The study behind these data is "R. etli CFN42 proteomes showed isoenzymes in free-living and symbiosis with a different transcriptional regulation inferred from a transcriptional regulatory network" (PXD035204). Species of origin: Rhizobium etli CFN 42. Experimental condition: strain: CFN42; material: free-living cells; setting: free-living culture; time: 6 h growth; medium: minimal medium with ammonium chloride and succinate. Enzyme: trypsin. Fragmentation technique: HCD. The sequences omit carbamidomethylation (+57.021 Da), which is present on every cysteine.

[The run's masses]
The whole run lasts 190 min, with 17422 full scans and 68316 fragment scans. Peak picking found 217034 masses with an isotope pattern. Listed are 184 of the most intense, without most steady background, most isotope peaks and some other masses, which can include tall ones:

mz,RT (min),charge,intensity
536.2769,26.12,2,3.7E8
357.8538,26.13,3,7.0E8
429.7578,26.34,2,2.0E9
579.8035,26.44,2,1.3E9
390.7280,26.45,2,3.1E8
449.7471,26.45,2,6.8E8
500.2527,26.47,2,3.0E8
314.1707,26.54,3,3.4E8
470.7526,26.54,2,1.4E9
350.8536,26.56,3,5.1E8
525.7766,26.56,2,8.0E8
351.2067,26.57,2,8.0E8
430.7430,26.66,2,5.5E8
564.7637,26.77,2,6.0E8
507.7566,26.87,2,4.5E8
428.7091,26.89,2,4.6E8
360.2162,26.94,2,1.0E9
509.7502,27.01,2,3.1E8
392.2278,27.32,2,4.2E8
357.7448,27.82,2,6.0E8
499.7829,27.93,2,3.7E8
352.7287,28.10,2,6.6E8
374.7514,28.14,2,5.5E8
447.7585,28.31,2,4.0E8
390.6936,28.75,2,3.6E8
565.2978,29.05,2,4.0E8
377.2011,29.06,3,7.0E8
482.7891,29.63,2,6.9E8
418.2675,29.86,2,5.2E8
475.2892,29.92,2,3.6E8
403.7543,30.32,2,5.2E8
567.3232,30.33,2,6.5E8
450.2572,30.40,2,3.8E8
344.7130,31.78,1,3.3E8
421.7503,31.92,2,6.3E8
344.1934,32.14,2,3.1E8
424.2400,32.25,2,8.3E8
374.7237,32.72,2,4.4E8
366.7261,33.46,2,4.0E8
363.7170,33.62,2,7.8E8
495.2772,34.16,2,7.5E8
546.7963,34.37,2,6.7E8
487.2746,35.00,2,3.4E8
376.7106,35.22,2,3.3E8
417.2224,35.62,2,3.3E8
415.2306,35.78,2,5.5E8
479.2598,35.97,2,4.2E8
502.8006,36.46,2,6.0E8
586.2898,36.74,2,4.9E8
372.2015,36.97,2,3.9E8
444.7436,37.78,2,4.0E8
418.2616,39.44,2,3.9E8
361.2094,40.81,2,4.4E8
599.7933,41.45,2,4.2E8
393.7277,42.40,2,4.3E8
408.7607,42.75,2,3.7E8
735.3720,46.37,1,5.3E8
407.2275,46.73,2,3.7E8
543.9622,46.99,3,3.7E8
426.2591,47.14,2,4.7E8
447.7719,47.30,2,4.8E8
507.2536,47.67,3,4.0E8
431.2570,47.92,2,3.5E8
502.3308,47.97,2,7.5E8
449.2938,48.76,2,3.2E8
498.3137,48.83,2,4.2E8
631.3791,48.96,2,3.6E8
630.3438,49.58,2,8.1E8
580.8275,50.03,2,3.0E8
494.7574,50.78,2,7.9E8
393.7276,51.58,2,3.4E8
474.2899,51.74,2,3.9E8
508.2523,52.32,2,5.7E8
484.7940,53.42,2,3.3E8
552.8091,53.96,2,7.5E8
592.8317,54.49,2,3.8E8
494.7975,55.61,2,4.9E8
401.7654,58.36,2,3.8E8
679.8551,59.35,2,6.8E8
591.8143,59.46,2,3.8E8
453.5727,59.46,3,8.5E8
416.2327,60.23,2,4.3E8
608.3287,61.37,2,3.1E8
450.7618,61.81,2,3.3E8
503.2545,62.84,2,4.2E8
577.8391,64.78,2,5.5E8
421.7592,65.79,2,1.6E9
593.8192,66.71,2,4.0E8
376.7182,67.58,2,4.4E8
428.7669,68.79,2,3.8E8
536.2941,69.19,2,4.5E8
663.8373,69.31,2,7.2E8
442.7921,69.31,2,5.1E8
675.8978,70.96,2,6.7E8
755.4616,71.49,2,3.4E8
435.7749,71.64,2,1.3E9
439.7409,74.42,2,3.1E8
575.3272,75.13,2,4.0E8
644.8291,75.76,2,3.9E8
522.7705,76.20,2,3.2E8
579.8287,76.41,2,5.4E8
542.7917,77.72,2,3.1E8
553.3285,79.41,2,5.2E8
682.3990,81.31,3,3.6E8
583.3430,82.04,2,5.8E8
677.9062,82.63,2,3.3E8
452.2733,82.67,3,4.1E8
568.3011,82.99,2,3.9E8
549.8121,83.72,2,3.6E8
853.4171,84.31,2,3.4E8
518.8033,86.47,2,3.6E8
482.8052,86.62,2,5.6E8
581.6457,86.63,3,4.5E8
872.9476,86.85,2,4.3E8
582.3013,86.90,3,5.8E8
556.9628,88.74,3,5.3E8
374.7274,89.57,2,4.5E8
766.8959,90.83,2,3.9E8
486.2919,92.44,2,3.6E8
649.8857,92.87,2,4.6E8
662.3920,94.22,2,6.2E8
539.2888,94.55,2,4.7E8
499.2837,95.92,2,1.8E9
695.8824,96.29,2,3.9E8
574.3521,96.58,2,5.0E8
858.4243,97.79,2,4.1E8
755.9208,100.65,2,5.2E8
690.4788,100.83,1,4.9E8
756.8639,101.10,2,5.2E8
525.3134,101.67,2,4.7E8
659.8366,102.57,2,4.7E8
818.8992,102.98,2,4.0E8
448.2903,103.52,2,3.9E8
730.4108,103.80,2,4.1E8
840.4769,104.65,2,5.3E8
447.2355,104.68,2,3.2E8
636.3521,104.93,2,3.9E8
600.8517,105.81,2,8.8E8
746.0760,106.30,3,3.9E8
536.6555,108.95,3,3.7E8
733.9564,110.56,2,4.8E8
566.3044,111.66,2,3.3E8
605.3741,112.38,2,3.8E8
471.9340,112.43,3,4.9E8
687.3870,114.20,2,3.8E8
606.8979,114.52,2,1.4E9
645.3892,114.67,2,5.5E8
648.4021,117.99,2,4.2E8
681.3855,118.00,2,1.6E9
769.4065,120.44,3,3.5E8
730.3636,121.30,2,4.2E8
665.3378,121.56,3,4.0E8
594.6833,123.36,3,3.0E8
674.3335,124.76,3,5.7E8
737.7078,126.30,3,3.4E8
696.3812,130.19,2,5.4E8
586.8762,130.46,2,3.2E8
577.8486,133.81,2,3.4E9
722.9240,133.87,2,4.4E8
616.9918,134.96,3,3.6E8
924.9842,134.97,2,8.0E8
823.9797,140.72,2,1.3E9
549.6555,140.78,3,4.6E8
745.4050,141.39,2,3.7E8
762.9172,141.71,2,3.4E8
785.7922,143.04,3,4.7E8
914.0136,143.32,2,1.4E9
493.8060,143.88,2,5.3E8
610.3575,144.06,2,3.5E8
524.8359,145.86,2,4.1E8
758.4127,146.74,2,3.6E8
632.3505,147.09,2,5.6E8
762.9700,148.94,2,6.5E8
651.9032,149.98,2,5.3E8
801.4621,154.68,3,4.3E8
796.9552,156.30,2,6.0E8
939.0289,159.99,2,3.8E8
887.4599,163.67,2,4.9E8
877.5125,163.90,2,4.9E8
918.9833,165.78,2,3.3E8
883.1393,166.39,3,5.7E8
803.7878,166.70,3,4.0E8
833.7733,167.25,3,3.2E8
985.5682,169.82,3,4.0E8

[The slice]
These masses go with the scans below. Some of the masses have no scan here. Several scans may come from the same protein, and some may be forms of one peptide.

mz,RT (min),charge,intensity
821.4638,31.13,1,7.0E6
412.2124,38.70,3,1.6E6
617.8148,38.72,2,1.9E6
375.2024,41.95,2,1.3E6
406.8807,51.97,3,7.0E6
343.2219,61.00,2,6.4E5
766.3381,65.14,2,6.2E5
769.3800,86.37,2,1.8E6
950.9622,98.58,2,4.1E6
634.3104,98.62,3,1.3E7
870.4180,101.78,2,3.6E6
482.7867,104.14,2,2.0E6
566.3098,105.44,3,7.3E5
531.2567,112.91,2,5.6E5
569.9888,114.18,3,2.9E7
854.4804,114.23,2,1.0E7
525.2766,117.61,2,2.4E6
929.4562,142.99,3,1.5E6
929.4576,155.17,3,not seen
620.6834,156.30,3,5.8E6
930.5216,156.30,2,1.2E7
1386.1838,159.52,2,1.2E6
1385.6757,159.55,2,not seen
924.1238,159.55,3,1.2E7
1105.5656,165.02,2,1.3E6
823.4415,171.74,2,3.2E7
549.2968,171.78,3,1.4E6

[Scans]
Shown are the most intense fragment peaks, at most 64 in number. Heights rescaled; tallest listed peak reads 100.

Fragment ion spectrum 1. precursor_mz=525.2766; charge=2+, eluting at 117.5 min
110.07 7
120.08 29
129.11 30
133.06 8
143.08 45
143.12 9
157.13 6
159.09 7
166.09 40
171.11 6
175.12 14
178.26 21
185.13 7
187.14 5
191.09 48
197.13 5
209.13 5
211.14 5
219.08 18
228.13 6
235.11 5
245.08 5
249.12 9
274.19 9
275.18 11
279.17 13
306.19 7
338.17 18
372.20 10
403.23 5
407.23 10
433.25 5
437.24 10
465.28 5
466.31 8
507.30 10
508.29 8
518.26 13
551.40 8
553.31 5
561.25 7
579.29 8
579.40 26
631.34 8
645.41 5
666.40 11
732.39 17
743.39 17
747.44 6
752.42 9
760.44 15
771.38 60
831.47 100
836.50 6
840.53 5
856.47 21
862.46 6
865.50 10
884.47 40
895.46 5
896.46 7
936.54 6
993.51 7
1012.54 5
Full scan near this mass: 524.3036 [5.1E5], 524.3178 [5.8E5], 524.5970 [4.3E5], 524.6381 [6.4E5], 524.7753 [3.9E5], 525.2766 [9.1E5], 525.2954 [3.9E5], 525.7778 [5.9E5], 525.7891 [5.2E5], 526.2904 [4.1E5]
Call: SMADRPIIF, 99%
From: Malate dehydrogenase (Oxaloacetate-decarboxylating) protein (tme, Q2KD75)
Matched peaks:
120.08 imm F
166.09 y1
191.09 a2
211.14 internal PI
219.08 b2
279.17 y2
407.23 y7-H2O++
561.25 b5
645.41 y5
743.39 a7
760.44 y6
771.38 b7
831.47 y7
856.47 a8
884.47 b8

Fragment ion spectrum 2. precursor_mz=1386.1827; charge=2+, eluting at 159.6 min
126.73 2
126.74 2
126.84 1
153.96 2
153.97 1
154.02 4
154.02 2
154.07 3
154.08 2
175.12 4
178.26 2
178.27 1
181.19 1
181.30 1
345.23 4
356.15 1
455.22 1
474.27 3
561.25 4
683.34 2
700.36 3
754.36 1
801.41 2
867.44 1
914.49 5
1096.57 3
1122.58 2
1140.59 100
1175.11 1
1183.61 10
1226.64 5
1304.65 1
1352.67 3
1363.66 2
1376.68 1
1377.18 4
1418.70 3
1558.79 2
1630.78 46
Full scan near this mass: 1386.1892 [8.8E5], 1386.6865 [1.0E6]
Call: SMADRPIIFAMANPDPEITPEEVAR picked at isotope +1, 90%
From: Malate dehydrogenase (Oxaloacetate-decarboxylating) protein (tme, Q2KD75)
Matched peaks:
175.12 y1
345.23 y3
356.15 internal PEE
455.22 internal DPEI
474.27 y4
561.25 b5
683.34 y6-NH3
700.36 y6
754.36 b7-NH3
801.41 y7
867.44 b8-NH3
914.49 y8
1096.57 y20-H2O++
1122.58 y10-H2O
1140.59 y10
1175.11 y21-NH3++
1183.61 y21++
1304.65 b12
1352.67 y12
1376.68 precursor-H2O++
1377.18 precursor-NH3++
1418.70 b13
1630.78 b15

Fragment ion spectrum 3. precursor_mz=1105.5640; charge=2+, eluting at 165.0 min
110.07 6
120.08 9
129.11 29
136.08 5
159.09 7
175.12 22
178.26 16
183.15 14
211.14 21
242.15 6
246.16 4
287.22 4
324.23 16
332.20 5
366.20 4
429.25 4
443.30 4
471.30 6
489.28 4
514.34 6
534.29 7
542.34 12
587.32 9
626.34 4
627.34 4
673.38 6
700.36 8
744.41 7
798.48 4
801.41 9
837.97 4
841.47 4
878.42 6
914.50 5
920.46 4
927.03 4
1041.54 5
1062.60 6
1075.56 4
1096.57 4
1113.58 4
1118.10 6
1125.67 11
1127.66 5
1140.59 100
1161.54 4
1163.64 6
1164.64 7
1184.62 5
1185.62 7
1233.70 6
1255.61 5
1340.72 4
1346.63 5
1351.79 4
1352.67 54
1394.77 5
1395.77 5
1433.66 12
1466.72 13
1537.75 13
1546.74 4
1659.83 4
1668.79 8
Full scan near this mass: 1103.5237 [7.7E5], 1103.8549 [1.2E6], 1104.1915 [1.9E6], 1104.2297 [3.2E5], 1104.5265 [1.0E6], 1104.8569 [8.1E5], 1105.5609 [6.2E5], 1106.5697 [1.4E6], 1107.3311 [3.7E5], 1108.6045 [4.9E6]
Call: PIIFAMANPDPEITPEEVAR, 99%
From: Malate dehydrogenase (Oxaloacetate-decarboxylating) protein (tme, Q2KD75)
Matched peaks:
120.08 imm F
175.12 y1
183.15 a2
211.14 b2
246.16 y2
324.23 b3
332.20 internal IFA
443.30 a4
471.30 b4
514.34 a5
542.34 b5
673.38 b6
700.36 y6
744.41 b7
801.41 y7
914.50 y8
1140.59 y10
1255.61 y11
1352.67 y12
1466.72 y13
1537.75 y14
1668.79 y15

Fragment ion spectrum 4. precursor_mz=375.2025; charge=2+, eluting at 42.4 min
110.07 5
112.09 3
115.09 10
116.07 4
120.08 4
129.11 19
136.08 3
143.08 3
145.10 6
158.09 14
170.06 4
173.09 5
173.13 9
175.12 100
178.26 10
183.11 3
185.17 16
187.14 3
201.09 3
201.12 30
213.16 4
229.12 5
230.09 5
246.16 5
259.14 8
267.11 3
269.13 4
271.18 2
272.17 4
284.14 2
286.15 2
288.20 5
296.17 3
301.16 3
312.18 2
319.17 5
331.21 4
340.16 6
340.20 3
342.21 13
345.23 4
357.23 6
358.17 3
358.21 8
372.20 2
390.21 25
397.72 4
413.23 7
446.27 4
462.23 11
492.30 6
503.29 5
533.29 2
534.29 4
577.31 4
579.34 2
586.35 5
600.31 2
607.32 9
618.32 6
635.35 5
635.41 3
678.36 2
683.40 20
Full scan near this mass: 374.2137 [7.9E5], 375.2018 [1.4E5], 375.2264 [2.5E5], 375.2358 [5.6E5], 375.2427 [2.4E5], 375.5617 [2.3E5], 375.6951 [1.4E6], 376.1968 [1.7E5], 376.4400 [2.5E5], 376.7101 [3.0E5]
Call: AADFVAR, 90%
From: Sensory box/GGDEF family protein (RHE_CH02277, Q2K7X9)
Matched peaks:
112.09 imm R-NH3
115.09 a2
120.08 imm F
143.08 b2
158.09 y1-NH3
175.12 y1
246.16 y2
345.23 y3
492.30 y4
607.32 y5
678.36 y6

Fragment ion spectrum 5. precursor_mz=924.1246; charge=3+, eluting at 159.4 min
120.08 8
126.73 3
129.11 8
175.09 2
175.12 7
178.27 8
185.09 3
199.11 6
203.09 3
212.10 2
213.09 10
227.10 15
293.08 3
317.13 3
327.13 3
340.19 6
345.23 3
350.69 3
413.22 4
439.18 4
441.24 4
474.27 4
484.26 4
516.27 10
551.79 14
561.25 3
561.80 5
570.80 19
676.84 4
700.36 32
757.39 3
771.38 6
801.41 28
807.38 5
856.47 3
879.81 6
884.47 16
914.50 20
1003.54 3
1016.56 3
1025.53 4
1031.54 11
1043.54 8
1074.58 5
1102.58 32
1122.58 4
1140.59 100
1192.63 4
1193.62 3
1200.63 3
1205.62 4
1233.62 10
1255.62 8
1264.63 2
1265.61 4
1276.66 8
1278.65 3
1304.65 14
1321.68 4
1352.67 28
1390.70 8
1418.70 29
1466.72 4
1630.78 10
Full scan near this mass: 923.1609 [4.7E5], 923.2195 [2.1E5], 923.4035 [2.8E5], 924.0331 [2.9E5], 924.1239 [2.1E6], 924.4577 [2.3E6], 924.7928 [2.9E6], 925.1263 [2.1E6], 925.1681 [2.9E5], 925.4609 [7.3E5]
Against scan 3, the neutral mass is about 560.24 Da heavier. Recurring here: that scan's y1, y6, y7, y8, y10, y11, y12 and y13. Moved by the same mass: that scan's b2 to 771.38 (b7 here), b3 to 884.47 (b8 here), b4 to 1031.54 (b9 here), b5 to 1102.58 (b10 here), b6 to 1233.62 (b11 here).
Call: SMADRPIIFAMANPDPEITPEEVAR, 99%
From: Malate dehydrogenase (Oxaloacetate-decarboxylating) protein (tme, Q2KD75)
Matched peaks:
120.08 imm F
175.09 internal MA-CO
175.12 y1
185.09 internal PD-CO
199.11 internal TP
203.09 internal MA
212.10 internal NP
213.09 internal PD
227.10 internal PE
317.13 internal MAN
327.13 internal NPD
340.19 internal PEI
345.23 y3
350.69 y6++
439.18 internal PDPE
441.24 internal PEIT
474.27 y4
516.27 b9++
551.79 b10++
561.25 b5
561.80 y10-H2O++
570.80 y10++
676.84 y12++
700.36 y6
771.38 b7
801.41 y7
807.38 b15-NH3++
856.47 a8
884.47 b8
914.50 y8
1003.54 a9
1025.53 y9-H2O
1031.54 b9
1043.54 y9
1074.58 a10
1102.58 b10
1122.58 y10-H2O
1140.59 y10
1205.62 a11
1233.62 b11
1255.62 y11
1276.66 y23++
1304.65 b12
1352.67 y12
1390.70 a13
1418.70 b13
1466.72 y13
1630.78 b15

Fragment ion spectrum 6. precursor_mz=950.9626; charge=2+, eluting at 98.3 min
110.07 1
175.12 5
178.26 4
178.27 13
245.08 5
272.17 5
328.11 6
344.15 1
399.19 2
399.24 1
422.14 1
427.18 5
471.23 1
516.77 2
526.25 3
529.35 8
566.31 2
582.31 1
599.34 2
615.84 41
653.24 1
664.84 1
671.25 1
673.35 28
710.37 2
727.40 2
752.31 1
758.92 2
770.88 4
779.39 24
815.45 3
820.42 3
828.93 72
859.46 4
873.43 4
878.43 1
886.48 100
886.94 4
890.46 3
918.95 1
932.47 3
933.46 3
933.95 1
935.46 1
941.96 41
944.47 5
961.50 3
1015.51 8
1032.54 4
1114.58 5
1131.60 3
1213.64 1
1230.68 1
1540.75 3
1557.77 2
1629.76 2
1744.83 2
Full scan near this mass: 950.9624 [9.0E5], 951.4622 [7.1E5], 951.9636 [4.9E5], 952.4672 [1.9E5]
Call: EDVPDDVVAAYQGNRPR, 99%
From: Malate dehydrogenase (Oxaloacetate-decarboxylating) protein (tme, Q2KD75)
Matched peaks:
175.12 y1
245.08 b2
272.17 y2
328.11 internal PDD
344.15 b3
427.18 internal DVPD
516.77 y9++
526.25 internal PDDVV
566.31 y10++
582.31 y5-NH3
599.34 y5
615.84 y11++
653.24 b6-H2O
664.84 y12-NH3++
671.25 b6
673.35 y12++
710.37 y6-NH3
727.40 y6
752.31 b7-H2O
770.88 y14-NH3++
779.39 y14++
820.42 y15-NH3++
828.93 y15++
873.43 y7-NH3
890.46 y7
941.96 precursor-H2O++
944.47 y8-NH3
961.50 y8
1015.51 y9-NH3
1032.54 y9
1114.58 y10-NH3
1131.60 y10
1213.64 y11-NH3
1230.68 y11
1540.75 y14-NH3
1557.77 y14
1629.76 b15

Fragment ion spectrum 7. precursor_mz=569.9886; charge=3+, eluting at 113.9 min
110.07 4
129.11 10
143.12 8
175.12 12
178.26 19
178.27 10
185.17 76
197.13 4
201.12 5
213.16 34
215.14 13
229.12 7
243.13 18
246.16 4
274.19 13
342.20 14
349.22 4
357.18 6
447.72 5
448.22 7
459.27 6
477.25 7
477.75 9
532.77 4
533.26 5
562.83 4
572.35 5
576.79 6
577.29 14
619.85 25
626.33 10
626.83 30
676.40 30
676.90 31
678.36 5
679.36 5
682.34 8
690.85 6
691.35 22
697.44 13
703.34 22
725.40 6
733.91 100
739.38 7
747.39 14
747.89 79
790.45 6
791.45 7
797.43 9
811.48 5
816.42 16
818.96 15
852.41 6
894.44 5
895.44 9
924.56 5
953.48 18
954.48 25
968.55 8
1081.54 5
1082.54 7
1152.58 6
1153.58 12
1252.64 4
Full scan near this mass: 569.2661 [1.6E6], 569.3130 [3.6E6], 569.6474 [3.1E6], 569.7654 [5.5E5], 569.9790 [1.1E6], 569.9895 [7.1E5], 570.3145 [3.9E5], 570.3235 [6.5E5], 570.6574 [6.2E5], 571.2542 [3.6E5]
Call: AGIDLNRPGLEIVNAR, 99%
From: Malate dehydrogenase (Oxaloacetate-decarboxylating) protein (tme, Q2KD75)
Matched peaks:
175.12 y1
246.16 y2
342.20 internal IDL
357.18 b4
459.27 y4
562.83 y10++
572.35 y5
619.85 y11++
676.40 y12++
676.90 y12++ isotope
725.40 y13-NH3++
733.91 y13++
790.45 y14++
818.96 y15++
968.55 y9
Looks chimeric with: LVLEVAQHLGENEVR, 3+, precursor 569.31. Ions: b2 213.16, y2 274.19, y6 703.34, y7 816.42, y8 953.48, y9 1081.54, y10 1152.58

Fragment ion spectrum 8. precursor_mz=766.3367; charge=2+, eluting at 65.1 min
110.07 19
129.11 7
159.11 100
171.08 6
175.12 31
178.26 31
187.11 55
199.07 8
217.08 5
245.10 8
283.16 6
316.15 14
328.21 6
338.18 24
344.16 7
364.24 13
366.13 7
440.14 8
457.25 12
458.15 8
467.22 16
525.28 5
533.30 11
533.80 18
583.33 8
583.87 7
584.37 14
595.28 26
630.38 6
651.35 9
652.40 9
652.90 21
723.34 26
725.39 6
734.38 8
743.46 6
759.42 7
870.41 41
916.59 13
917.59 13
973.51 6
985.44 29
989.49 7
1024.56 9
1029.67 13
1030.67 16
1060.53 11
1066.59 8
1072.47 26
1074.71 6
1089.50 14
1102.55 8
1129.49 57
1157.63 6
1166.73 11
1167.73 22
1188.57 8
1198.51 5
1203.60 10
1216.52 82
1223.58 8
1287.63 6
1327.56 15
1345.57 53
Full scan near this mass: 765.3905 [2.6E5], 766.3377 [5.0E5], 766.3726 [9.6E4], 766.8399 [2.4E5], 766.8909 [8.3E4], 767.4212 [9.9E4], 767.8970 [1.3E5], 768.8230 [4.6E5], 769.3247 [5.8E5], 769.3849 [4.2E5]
Call: SVESGSDFQQEYR, 99%
From: Sensory box/GGDEF family protein (RHE_CH02277, Q2K7X9)
Matched peaks:
159.11 a2
175.12 y1
187.11 b2
199.07 internal ES-H2O
217.08 internal ES
316.15 b3
338.18 y2
467.22 y3
595.28 y4
723.34 y5
870.41 y6
985.44 y7
1072.47 y8
1129.49 y9
1198.51 y10-H2O
1216.52 y10
1327.56 y11-H2O
1345.57 y11

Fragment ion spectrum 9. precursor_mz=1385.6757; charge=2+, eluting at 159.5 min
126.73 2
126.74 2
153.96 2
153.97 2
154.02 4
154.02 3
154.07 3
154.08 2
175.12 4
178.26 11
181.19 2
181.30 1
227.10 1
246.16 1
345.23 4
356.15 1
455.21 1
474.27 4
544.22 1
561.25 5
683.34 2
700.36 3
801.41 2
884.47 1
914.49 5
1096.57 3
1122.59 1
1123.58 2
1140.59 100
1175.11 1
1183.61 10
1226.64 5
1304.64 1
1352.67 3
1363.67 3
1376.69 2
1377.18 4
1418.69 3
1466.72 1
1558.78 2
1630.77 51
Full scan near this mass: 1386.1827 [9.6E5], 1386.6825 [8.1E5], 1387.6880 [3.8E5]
Same neutral mass as scan 5, in a different charge state and at about the same time. Recurring here: that scan's y3, y4, y6, y7, y8, y10, y12 and y13.
Call: SMADRPIIFAMANPDPEITPEEVAR, 99%
From: Malate dehydrogenase (Oxaloacetate-decarboxylating) protein (tme, Q2KD75)
Matched peaks:
175.12 y1
227.10 internal PE
246.16 y2
345.23 y3
356.15 internal PEE
455.21 internal DPEI
474.27 y4
544.22 b5-NH3
561.25 b5
683.34 y6-NH3
700.36 y6
801.41 y7
884.47 b8
914.49 y8
1096.57 y20-H2O++
1122.59 y10-H2O
1140.59 y10
1175.11 y21-NH3++
1183.61 y21++
1304.64 b12
1352.67 y12
1376.69 precursor-H2O++
1377.18 precursor-NH3++
1418.69 b13
1466.72 y13
1630.77 b15

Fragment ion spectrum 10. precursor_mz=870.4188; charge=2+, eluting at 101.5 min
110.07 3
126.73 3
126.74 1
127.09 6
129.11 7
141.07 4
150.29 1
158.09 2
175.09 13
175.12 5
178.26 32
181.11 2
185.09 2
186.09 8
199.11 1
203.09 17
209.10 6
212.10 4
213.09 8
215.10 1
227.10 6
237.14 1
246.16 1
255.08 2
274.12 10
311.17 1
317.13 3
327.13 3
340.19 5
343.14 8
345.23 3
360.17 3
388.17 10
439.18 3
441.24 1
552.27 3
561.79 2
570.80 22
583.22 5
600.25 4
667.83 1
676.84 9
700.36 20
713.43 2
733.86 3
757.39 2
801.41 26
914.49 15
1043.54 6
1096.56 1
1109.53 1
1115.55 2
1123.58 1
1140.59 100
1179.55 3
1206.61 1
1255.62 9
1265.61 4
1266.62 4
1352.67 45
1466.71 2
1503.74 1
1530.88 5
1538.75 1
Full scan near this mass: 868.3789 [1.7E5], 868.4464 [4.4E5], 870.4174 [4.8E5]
Against scan 3, this peptide measures about 470.29 Da lighter. Recurring here: scan 3's y2, y6, y7, y8, y10, y11, y12 and y13. Moved by the same mass: scan 3's b6 to 203.09 (b2 here), b7 to 274.12 (b3 here).
Call: AMANPDPEITPEEVAR, 99%
From: Malate dehydrogenase (Oxaloacetate-decarboxylating) protein (tme, Q2KD75)
Matched peaks:
158.09 y1-NH3
175.09 a2
175.12 y1
185.09 internal PD-CO
186.09 internal AN
199.11 internal TP
203.09 b2
212.10 internal NP
213.09 internal PD
227.10 internal PE
246.16 y2
274.12 b3
317.13 internal MAN
327.13 internal NPD
340.19 internal PEI
345.23 y3
360.17 a4
388.17 b4
439.18 internal PDPE
441.24 internal PEIT
552.27 internal PDPEI
561.79 y10-H2O++
570.80 y10++
583.22 b6-NH3
600.25 b6
667.83 y12-H2O++
676.84 y12++
700.36 y6
733.86 y13++
801.41 y7
914.49 y8
1043.54 y9
1140.59 y10
1255.62 y11
1352.67 y12
1466.71 y13

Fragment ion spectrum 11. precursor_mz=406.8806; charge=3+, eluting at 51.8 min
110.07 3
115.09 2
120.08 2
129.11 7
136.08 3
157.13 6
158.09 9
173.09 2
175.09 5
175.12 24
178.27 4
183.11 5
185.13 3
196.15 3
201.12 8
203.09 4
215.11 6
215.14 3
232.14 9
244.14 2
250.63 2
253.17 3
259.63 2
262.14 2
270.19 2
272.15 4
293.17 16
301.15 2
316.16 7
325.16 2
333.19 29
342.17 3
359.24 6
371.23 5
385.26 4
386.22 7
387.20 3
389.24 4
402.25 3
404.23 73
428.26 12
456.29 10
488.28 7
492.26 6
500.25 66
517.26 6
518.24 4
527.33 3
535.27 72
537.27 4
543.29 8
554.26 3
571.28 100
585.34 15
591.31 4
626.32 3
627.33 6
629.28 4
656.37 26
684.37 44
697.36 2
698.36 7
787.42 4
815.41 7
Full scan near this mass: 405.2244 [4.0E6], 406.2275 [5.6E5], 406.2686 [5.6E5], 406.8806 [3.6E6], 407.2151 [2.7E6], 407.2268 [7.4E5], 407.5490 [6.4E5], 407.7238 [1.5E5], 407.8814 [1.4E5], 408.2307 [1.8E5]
Call: IRDDAIMATGR, 99%
From: Malate dehydrogenase (Oxaloacetate-decarboxylating) protein (tme, Q2KD75)
Matched peaks:
157.13 internal AI-CO
158.09 y1-NH3
173.09 internal AT
175.09 internal MA-CO
175.12 y1
185.13 internal AI
203.09 internal MA
215.11 y2-NH3
232.14 y2
250.63 b4++
253.17 b2-NH3
270.19 b2
316.16 y3-NH3
333.19 y3
386.22 y4-H2O
387.20 y4-NH3
404.23 y4
500.25 b4
517.26 y5-H2O
518.24 y5-NH3
535.27 y5
543.29 a5
554.26 b5-NH3
571.28 b5
656.37 a6
684.37 b6
787.42 a7
815.41 b7

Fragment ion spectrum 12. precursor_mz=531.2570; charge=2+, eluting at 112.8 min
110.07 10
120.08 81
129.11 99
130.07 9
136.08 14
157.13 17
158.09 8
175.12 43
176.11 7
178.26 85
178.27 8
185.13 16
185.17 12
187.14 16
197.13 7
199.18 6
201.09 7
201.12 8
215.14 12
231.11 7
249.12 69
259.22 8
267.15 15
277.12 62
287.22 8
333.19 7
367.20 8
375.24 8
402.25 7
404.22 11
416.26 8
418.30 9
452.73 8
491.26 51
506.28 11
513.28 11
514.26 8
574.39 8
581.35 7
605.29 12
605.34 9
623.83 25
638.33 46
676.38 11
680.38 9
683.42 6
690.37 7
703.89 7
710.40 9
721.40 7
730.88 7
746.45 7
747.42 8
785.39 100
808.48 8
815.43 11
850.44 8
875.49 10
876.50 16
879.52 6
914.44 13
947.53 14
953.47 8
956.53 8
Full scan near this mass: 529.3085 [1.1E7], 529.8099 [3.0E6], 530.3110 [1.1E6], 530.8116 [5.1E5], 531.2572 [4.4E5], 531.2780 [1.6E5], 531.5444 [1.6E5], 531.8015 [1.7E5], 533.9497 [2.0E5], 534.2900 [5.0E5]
Call: FEFFSASAR, 99%
From: Sensory box/GGDEF family protein (RHE_CH02277, Q2K7X9)
Matched peaks:
120.08 imm F
158.09 y1-NH3
175.12 y1
249.12 a2
277.12 b2
333.19 y3
404.22 y4
491.26 y5
638.33 y6
785.39 y7
914.44 y8

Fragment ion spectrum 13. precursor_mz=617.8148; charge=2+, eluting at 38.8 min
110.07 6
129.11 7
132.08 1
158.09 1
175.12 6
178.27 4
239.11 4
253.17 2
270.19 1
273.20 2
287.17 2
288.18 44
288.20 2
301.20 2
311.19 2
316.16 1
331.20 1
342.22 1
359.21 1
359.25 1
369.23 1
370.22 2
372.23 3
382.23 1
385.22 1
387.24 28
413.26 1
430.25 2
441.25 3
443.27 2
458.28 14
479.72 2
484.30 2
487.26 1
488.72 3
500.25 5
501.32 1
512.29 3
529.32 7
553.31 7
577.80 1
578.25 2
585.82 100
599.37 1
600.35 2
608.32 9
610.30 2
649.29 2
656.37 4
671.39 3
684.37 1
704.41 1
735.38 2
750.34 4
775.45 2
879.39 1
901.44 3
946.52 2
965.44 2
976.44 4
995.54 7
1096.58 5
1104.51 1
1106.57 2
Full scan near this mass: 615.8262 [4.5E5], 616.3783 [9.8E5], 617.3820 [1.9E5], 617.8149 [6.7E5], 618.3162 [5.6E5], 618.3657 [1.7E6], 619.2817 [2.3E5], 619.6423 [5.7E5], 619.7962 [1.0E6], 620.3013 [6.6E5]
Relative to scan 11, the neutral mass is about 16.00 Da heavier. The peaks in common include that scan's b2, b4, b6 and y1.
Call: IRDDAIM[+15.9949]ATGR, 90%
From: Malate dehydrogenase (Oxaloacetate-decarboxylating) protein (tme, Q2KD75)
Matched peaks:
158.09 y1-NH3
175.12 y1
253.17 b2-NH3
270.19 b2
316.16 y3-NH3
385.22 b3
487.26 y5-CH4SO
500.25 b4
585.82 precursor-CH4SO++
656.37 a6
671.39 y7-CH4SO
684.37 b6
735.38 y7
901.44 y9-CH4SO
965.44 y9
1104.51 y10-NH3

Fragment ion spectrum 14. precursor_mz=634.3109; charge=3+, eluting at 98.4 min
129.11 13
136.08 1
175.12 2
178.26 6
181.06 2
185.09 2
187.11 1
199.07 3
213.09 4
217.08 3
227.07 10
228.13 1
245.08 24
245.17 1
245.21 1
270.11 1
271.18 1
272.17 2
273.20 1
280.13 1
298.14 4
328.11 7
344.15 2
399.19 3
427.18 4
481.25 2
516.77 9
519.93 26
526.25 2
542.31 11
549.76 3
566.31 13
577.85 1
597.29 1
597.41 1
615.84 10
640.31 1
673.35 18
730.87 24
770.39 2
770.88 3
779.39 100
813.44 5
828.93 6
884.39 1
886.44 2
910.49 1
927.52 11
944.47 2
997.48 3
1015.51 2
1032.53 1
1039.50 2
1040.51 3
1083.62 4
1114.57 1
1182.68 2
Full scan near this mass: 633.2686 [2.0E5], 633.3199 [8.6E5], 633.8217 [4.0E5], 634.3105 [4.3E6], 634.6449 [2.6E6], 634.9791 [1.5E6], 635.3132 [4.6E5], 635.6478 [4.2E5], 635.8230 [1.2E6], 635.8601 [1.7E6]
The same neutral mass as scan 6, in a different charge state and at about the same time. Recurring here: that scan's y2, y9, y9++, y10++, y11++, y12++, y14++ and y15++.
Call: EDVPDDVVAAYQGNRPR, 99%
From: Malate dehydrogenase (Oxaloacetate-decarboxylating) protein (tme, Q2KD75)
Matched peaks:
136.08 imm Y
175.12 y1
185.09 internal PD-CO
213.09 internal PD
217.08 a2
227.07 b2-H2O
245.08 b2
272.17 y2
328.11 internal PDD
344.15 b3
427.18 internal DVPD
481.25 y8++
516.77 y9++
519.93 y14+++
526.25 internal PDDVV
542.31 y4
566.31 y10++
597.29 internal PDDVVA
615.84 y11++
673.35 y12++
730.87 y13++
770.39 y14-H2O++
770.88 y14-NH3++
779.39 y14++
828.93 y15++
886.44 y16++
944.47 y8-NH3
1015.51 y9-NH3
1032.53 y9
1114.57 y10-NH3

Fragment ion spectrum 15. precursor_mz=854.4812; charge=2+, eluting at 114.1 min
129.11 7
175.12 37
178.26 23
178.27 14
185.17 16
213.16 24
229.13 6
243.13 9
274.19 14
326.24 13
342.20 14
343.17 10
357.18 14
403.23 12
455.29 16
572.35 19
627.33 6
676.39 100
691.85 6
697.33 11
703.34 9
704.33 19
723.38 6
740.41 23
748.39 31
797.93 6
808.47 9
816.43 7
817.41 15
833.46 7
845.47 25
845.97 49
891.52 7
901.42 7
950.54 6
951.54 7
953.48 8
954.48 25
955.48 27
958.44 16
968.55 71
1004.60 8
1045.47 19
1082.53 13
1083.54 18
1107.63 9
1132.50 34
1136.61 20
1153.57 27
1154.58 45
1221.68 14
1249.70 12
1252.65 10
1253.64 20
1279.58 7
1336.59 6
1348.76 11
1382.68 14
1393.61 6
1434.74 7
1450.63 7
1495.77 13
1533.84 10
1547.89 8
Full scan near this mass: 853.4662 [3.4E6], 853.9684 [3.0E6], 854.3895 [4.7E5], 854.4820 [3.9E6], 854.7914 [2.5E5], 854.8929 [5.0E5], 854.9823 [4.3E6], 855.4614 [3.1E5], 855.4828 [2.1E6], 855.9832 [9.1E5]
The same neutral mass as scan 7, at another charge and at about the same time. Shared peaks include scan 7's b4, y1, y5, y9 and y12++.
Call: AGIDLNRPGLEIVNAR, 90%
From: Malate dehydrogenase (Oxaloacetate-decarboxylating) protein (tme, Q2KD75)
Matched peaks:
175.12 y1
229.13 y2-NH3
243.13 internal LE
342.20 internal IDL
343.17 y3-NH3
357.18 b4
572.35 y5
676.39 y12++
723.38 b7-NH3
740.41 b7
845.47 precursor-H2O++
845.97 precursor-NH3++
950.54 y9-H2O
951.54 y9-H2O isotope
968.55 y9
1107.63 y10-NH3
1136.61 b11
1221.68 y11-NH3
1249.70 b12
1348.76 b13
1533.84 b15
Looks chimeric with: LVLEVAQHLGENEVR, 2+, precursor 853.47. Ions: b2 213.16, y2 274.19, b3 326.24, y3 403.23, b4 455.29, y6 703.34, y7 816.43, y8 953.48

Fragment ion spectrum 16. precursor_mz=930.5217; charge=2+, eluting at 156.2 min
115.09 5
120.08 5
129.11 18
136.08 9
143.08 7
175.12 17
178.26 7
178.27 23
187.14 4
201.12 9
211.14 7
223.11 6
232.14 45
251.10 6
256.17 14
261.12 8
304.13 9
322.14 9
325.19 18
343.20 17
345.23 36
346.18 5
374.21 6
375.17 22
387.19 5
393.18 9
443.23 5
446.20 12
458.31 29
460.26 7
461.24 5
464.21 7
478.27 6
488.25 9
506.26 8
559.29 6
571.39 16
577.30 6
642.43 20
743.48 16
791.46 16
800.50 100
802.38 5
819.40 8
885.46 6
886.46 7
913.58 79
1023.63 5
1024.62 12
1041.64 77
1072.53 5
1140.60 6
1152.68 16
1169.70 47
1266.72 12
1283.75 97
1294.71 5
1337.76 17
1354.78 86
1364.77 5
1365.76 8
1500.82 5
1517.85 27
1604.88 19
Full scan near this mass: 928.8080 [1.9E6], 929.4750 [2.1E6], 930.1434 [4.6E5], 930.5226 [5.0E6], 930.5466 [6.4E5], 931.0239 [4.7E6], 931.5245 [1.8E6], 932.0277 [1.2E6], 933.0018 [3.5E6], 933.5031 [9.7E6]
Call: AALSYANQQLGTALLLGR, 99%
From: Malate dehydrogenase (Oxaloacetate-decarboxylating) protein (tme, Q2KD75)
Matched peaks:
115.09 a2
136.08 imm Y
143.08 b2
175.12 y1
201.12 internal LS
223.11 internal SY-CO
232.14 y2
251.10 internal SY
256.17 b3
304.13 internal SYA-H2O
322.14 internal SYA
325.19 b4-H2O
343.20 b4
345.23 y3
458.31 y4
478.27 a5
488.25 b5-H2O
506.26 b5
559.29 b6-H2O
571.39 y5
577.30 b6
642.43 y6
743.48 y7
800.50 y8
802.38 b8-NH3
819.40 b8
913.58 y9
1023.63 y10-H2O
1024.62 y10-NH3
1041.64 y10
1152.68 y11-NH3
1169.70 y11
1266.72 y12-NH3
1283.75 y12
1337.76 y13-NH3
1354.78 y13
1500.82 y14-NH3
1517.85 y14
1604.88 y15

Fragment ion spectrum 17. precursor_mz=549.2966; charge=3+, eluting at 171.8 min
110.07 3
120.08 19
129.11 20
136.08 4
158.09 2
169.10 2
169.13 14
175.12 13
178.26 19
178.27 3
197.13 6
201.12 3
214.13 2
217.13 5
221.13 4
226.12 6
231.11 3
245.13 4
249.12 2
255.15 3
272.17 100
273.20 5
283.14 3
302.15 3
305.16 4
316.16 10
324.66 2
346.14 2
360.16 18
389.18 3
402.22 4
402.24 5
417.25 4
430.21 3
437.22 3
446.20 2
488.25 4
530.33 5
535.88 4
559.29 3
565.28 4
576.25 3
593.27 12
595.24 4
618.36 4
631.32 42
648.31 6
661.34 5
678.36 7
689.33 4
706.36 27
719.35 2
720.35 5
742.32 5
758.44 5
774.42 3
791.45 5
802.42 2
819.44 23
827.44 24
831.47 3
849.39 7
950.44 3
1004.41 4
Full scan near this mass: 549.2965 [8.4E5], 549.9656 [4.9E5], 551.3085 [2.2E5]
Call: FGPQYIIPVPFDPR, 99%
From: Malate dehydrogenase (Oxaloacetate-decarboxylating) protein (tme, Q2KD75)
Matched peaks:
120.08 imm F
136.08 imm Y
158.09 y1-NH3
169.13 internal PV-CO
175.12 y1
197.13 internal PV
217.13 internal PF-CO
226.12 internal PQ
245.13 internal PF
255.15 y2-NH3
272.17 y2
283.14 internal GPQ
302.15 b3
316.16 y5++
360.16 internal PFD
389.18 internal PQY
402.22 a4
430.21 b4
446.20 internal GPQY
565.28 a5
576.25 b5-NH3
593.27 b5
631.32 y5
678.36 a6
689.33 b6-NH3
706.36 b6
791.45 a7
802.42 b7-NH3
819.44 b7
827.44 y7

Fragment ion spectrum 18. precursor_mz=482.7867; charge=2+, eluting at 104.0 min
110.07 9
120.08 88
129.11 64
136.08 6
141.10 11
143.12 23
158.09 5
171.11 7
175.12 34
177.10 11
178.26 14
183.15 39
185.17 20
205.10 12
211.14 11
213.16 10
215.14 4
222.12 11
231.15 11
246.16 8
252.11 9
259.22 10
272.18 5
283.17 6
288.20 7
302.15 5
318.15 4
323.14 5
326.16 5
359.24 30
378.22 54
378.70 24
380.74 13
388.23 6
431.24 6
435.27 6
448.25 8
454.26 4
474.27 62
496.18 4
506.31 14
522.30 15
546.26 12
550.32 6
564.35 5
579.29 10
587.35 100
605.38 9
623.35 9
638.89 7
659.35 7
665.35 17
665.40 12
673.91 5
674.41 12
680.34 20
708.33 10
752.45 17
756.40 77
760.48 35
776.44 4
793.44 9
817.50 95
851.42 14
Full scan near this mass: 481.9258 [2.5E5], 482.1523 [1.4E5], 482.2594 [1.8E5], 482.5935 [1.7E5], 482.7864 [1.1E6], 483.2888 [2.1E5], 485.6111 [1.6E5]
Call: GLQTYLLR picked at isotope +1, 80%
From: Sensory box/GGDEF family protein (RHE_CH02277, Q2K7X9), if the peptide is right
Matched peaks:
136.08 imm Y
143.12 a2
158.09 y1-NH3
171.11 b2
175.12 y1
288.20 y2
388.23 y6-H2O++
564.35 y4
665.40 y5
776.44 y6-NH3

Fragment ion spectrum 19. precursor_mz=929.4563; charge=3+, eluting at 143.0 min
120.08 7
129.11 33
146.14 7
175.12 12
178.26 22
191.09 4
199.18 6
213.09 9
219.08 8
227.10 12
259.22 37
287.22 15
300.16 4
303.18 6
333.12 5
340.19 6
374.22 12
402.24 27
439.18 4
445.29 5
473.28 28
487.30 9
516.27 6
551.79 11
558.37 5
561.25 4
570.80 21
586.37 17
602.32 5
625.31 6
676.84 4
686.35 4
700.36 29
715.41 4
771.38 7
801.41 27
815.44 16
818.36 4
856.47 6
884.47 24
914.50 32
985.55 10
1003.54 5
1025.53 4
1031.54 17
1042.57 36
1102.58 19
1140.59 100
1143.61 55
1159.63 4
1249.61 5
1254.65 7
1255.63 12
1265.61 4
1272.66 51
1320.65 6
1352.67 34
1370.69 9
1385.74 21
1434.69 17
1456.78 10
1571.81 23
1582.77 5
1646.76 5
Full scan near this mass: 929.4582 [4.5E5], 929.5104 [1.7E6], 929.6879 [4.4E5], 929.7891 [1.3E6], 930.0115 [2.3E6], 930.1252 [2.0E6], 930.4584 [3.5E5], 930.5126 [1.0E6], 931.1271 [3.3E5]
Against scan 5, this peptide measures about 16.00 Da heavier. The peaks in common include that scan's y6, y7, y8, y10, y10++, y11, y12 and y12++. Shifted by that mass: scan 5's b11 to 1249.61, b12 to 1320.65, b13 to 1434.69, b15 to 1646.76.
Call: SMADRPIIFAM[+15.9949]ANPDPEITPEEVAR, 99%
From: Malate dehydrogenase (Oxaloacetate-decarboxylating) protein (tme, Q2KD75)
Matched peaks:
120.08 imm F
175.12 y1
191.09 a2
213.09 internal PD
219.08 b2
227.10 internal PE
300.16 internal EVA
333.12 internal M[+15.9949]AN
340.19 internal PEI
439.18 internal PDPE
445.29 internal IIFA
516.27 b9++
551.79 b10++
561.25 b5
570.80 y10++
625.31 b11++
676.84 y12++
700.36 y6
771.38 b7
801.41 y7
856.47 a8
884.47 b8
914.50 y8
1003.54 a9
1025.53 y9-H2O
1031.54 b9
1102.58 b10
1140.59 y10
1249.61 b11
1255.63 y11
1320.65 b12
1352.67 y12
1370.69 b13-CH4SO
1434.69 b13
1582.77 b15-CH4SO
1646.76 b15

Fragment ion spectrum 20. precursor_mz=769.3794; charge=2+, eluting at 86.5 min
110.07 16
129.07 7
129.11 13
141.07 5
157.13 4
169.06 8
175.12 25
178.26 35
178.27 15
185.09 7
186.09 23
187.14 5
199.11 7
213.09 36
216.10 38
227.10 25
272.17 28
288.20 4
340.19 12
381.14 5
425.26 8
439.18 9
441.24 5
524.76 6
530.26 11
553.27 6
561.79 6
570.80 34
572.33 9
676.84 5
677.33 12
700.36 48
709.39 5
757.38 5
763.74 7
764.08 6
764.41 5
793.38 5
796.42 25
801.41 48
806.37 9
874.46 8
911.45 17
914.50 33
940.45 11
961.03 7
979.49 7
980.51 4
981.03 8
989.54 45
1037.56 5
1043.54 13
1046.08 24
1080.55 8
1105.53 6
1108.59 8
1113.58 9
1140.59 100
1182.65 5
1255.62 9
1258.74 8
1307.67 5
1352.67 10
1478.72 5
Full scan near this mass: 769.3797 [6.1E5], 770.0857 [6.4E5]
Relative to scan 10, the neutral mass is about 202.08 Da lighter. Shared peaks include that scan's y7, y8, y9, y10, y10++, y11, y12 and y12++. Shifted by that mass: that scan's b4 to 186.09 (b2 here).
Call: ANPDPEITPEEVAR, 99%
From: Malate dehydrogenase (Oxaloacetate-decarboxylating) protein (tme, Q2KD75)
Matched peaks:
169.06 b2-NH3
175.12 y1
186.09 b2
340.19 internal PEI
381.14 b4-NH3
439.18 internal PDPE
441.24 internal PEIT
561.79 y10-H2O++
570.80 y10++
676.84 y12++
700.36 y6
801.41 y7
914.50 y8
1043.54 y9
1140.59 y10
1255.62 y11
1352.67 y12

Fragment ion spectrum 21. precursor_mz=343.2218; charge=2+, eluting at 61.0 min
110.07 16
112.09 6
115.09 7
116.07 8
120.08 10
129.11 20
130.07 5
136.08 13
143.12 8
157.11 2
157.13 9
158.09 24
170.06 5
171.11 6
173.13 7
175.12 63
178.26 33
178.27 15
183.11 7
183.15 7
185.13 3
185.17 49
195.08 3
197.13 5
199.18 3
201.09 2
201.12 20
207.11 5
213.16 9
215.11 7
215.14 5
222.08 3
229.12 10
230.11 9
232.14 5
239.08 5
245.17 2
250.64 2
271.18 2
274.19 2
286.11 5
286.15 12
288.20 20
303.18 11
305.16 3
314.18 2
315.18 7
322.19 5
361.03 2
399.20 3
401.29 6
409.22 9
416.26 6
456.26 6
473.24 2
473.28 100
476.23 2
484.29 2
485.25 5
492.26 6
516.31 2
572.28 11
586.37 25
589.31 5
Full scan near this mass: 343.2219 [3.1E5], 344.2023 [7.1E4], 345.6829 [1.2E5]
Call: VLGLAGR, 99%
From: Sensory box/GGDEF family protein (RHE_CH02277, Q2K7X9)
Matched peaks:
112.09 imm R-NH3
143.12 internal LG-CO
157.11 y1-H2O
157.13 internal LA-CO
158.09 y1-NH3
171.11 internal LG
175.12 y1
185.13 internal LA
185.17 a2
213.16 b2
215.11 y2-NH3
232.14 y2
286.15 y3-NH3
303.18 y3
416.26 y4
456.26 y5-NH3
473.28 y5
586.37 y6

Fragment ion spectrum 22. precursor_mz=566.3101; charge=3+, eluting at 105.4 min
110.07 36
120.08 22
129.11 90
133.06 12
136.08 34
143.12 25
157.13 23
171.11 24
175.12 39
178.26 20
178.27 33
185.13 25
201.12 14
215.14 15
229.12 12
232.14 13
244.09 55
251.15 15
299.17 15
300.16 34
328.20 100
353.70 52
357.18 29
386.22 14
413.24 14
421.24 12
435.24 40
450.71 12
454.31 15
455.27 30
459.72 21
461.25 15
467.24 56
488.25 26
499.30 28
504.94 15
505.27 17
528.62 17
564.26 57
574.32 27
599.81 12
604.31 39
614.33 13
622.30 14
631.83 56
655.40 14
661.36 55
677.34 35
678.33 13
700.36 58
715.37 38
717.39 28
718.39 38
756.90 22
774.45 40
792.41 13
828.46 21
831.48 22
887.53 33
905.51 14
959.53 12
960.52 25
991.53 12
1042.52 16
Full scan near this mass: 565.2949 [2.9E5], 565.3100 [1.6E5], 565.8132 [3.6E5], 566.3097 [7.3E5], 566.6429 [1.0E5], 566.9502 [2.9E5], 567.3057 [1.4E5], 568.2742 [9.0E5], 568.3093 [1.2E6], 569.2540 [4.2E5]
Call: LALHDYLTDLPNRR, 98%
From: Sensory box/GGDEF family protein (RHE_CH02277, Q2K7X9)
Matched peaks:
110.07 imm H
136.08 imm Y
157.13 a2
175.12 y1
185.13 b2
328.20 y5++
467.24 y11+++
504.94 y12+++
505.27 y12+++ isotope
528.62 y13+++
574.32 y9++
631.83 y10++
655.40 y5
700.36 y11++
756.90 y12++
792.41 y13++
1042.52 b9

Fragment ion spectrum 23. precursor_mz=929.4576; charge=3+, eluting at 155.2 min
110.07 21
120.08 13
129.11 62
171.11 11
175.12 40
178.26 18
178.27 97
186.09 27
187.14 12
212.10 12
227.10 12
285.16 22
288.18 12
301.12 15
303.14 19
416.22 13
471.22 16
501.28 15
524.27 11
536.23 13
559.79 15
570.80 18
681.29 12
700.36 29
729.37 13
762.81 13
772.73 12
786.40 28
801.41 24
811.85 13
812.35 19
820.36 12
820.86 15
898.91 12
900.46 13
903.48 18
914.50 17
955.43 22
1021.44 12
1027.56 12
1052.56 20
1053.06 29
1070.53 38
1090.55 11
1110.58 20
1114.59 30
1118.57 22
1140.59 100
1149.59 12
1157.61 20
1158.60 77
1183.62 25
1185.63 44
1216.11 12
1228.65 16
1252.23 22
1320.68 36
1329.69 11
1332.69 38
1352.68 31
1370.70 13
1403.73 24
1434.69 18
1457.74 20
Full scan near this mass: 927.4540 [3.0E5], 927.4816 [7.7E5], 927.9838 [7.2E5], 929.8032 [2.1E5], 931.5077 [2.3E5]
The same precursor as scan 19, but 12 min later. A modification may sit on another residue here, which would move the fragments between the two sites. Shared peaks include that scan's b13, y1, y6, y7, y8, y10, y10++ and y12.
Call: SM[+15.9949]ADRPIIFAMANPDPEITPEEVAR, 90%
From: Malate dehydrogenase (Oxaloacetate-decarboxylating) protein (tme, Q2KD75)
Matched peaks:
120.08 imm F
175.12 y1
524.27 b9++
559.79 b10++
570.80 y10++
700.36 y6
801.41 y7
900.46 b8
914.50 y8
1118.57 b10
1140.59 y10
1183.62 y21++
1352.68 y12
1370.70 b13-CH4SO
1434.69 b13

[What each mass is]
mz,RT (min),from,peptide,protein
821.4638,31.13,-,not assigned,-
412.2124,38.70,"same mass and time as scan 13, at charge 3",IRDDAIM[+15.9949]ATGR,tme
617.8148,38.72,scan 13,IRDDAIM[+15.9949]ATGR,tme
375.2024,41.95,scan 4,AADFVAR,Sensory box/GGDEF family protein (Q2K7X9)
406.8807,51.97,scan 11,IRDDAIMATGR,tme
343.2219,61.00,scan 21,VLGLAGR,Sensory box/GGDEF family protein (Q2K7X9)
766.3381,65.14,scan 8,SVESGSDFQQEYR,Sensory box/GGDEF family protein (Q2K7X9)
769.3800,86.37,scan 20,ANPDPEITPEEVAR,tme
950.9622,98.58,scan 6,EDVPDDVVAAYQGNRPR,tme
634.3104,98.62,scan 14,EDVPDDVVAAYQGNRPR,tme
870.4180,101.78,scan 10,AMANPDPEITPEEVAR,tme
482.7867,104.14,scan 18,GLQTYLLR picked at isotope +1 (uncertain),"Sensory box/GGDEF family protein (Q2K7X9), if the peptide is right"
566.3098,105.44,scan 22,LALHDYLTDLPNRR,Sensory box/GGDEF family protein (Q2K7X9)
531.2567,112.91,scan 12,FEFFSASAR,Sensory box/GGDEF family protein (Q2K7X9)
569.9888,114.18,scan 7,AGIDLNRPGLEIVNAR,tme
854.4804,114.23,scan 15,AGIDLNRPGLEIVNAR,tme
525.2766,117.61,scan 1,SMADRPIIF,tme
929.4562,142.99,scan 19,SMADRPIIFAM[+15.9949]ANPDPEITPEEVAR,tme
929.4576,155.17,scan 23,SM[+15.9949]ADRPIIFAMANPDPEITPEEVAR,tme
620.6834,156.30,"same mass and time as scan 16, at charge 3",AALSYANQQLGTALLLGR,tme
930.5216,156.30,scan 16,AALSYANQQLGTALLLGR,tme
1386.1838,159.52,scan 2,SMADRPIIFAMANPDPEITPEEVAR picked at isotope +1,tme
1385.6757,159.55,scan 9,SMADRPIIFAMANPDPEITPEEVAR,tme
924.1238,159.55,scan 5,SMADRPIIFAMANPDPEITPEEVAR,tme
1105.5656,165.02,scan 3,PIIFAMANPDPEITPEEVAR,tme
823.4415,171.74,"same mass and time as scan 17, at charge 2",FGPQYIIPVPFDPR,tme
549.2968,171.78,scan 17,FGPQYIIPVPFDPR,tme

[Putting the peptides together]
- Scans 1, 2, 3, 5, 6, 7, 9, 10, 11, 13, 14, 15, 16, 17, 19, 20 and 23: 10 peptides of Malate dehydrogenase (Oxaloacetate-decarboxylating) protein (tme, Q2KD75). These scans cover residues 285-320, 366-396, 467-484 and 495-510 of its 760 residues.
- Scans 4, 8, 12, 21 and 22: 5 peptides of Sensory box/GGDEF family protein (RHE_CH02277, Q2K7X9). These scans cover residues 228-247, 315-328, 387-393 and 474-482 of its 764 residues. Scan 18 may belong here too.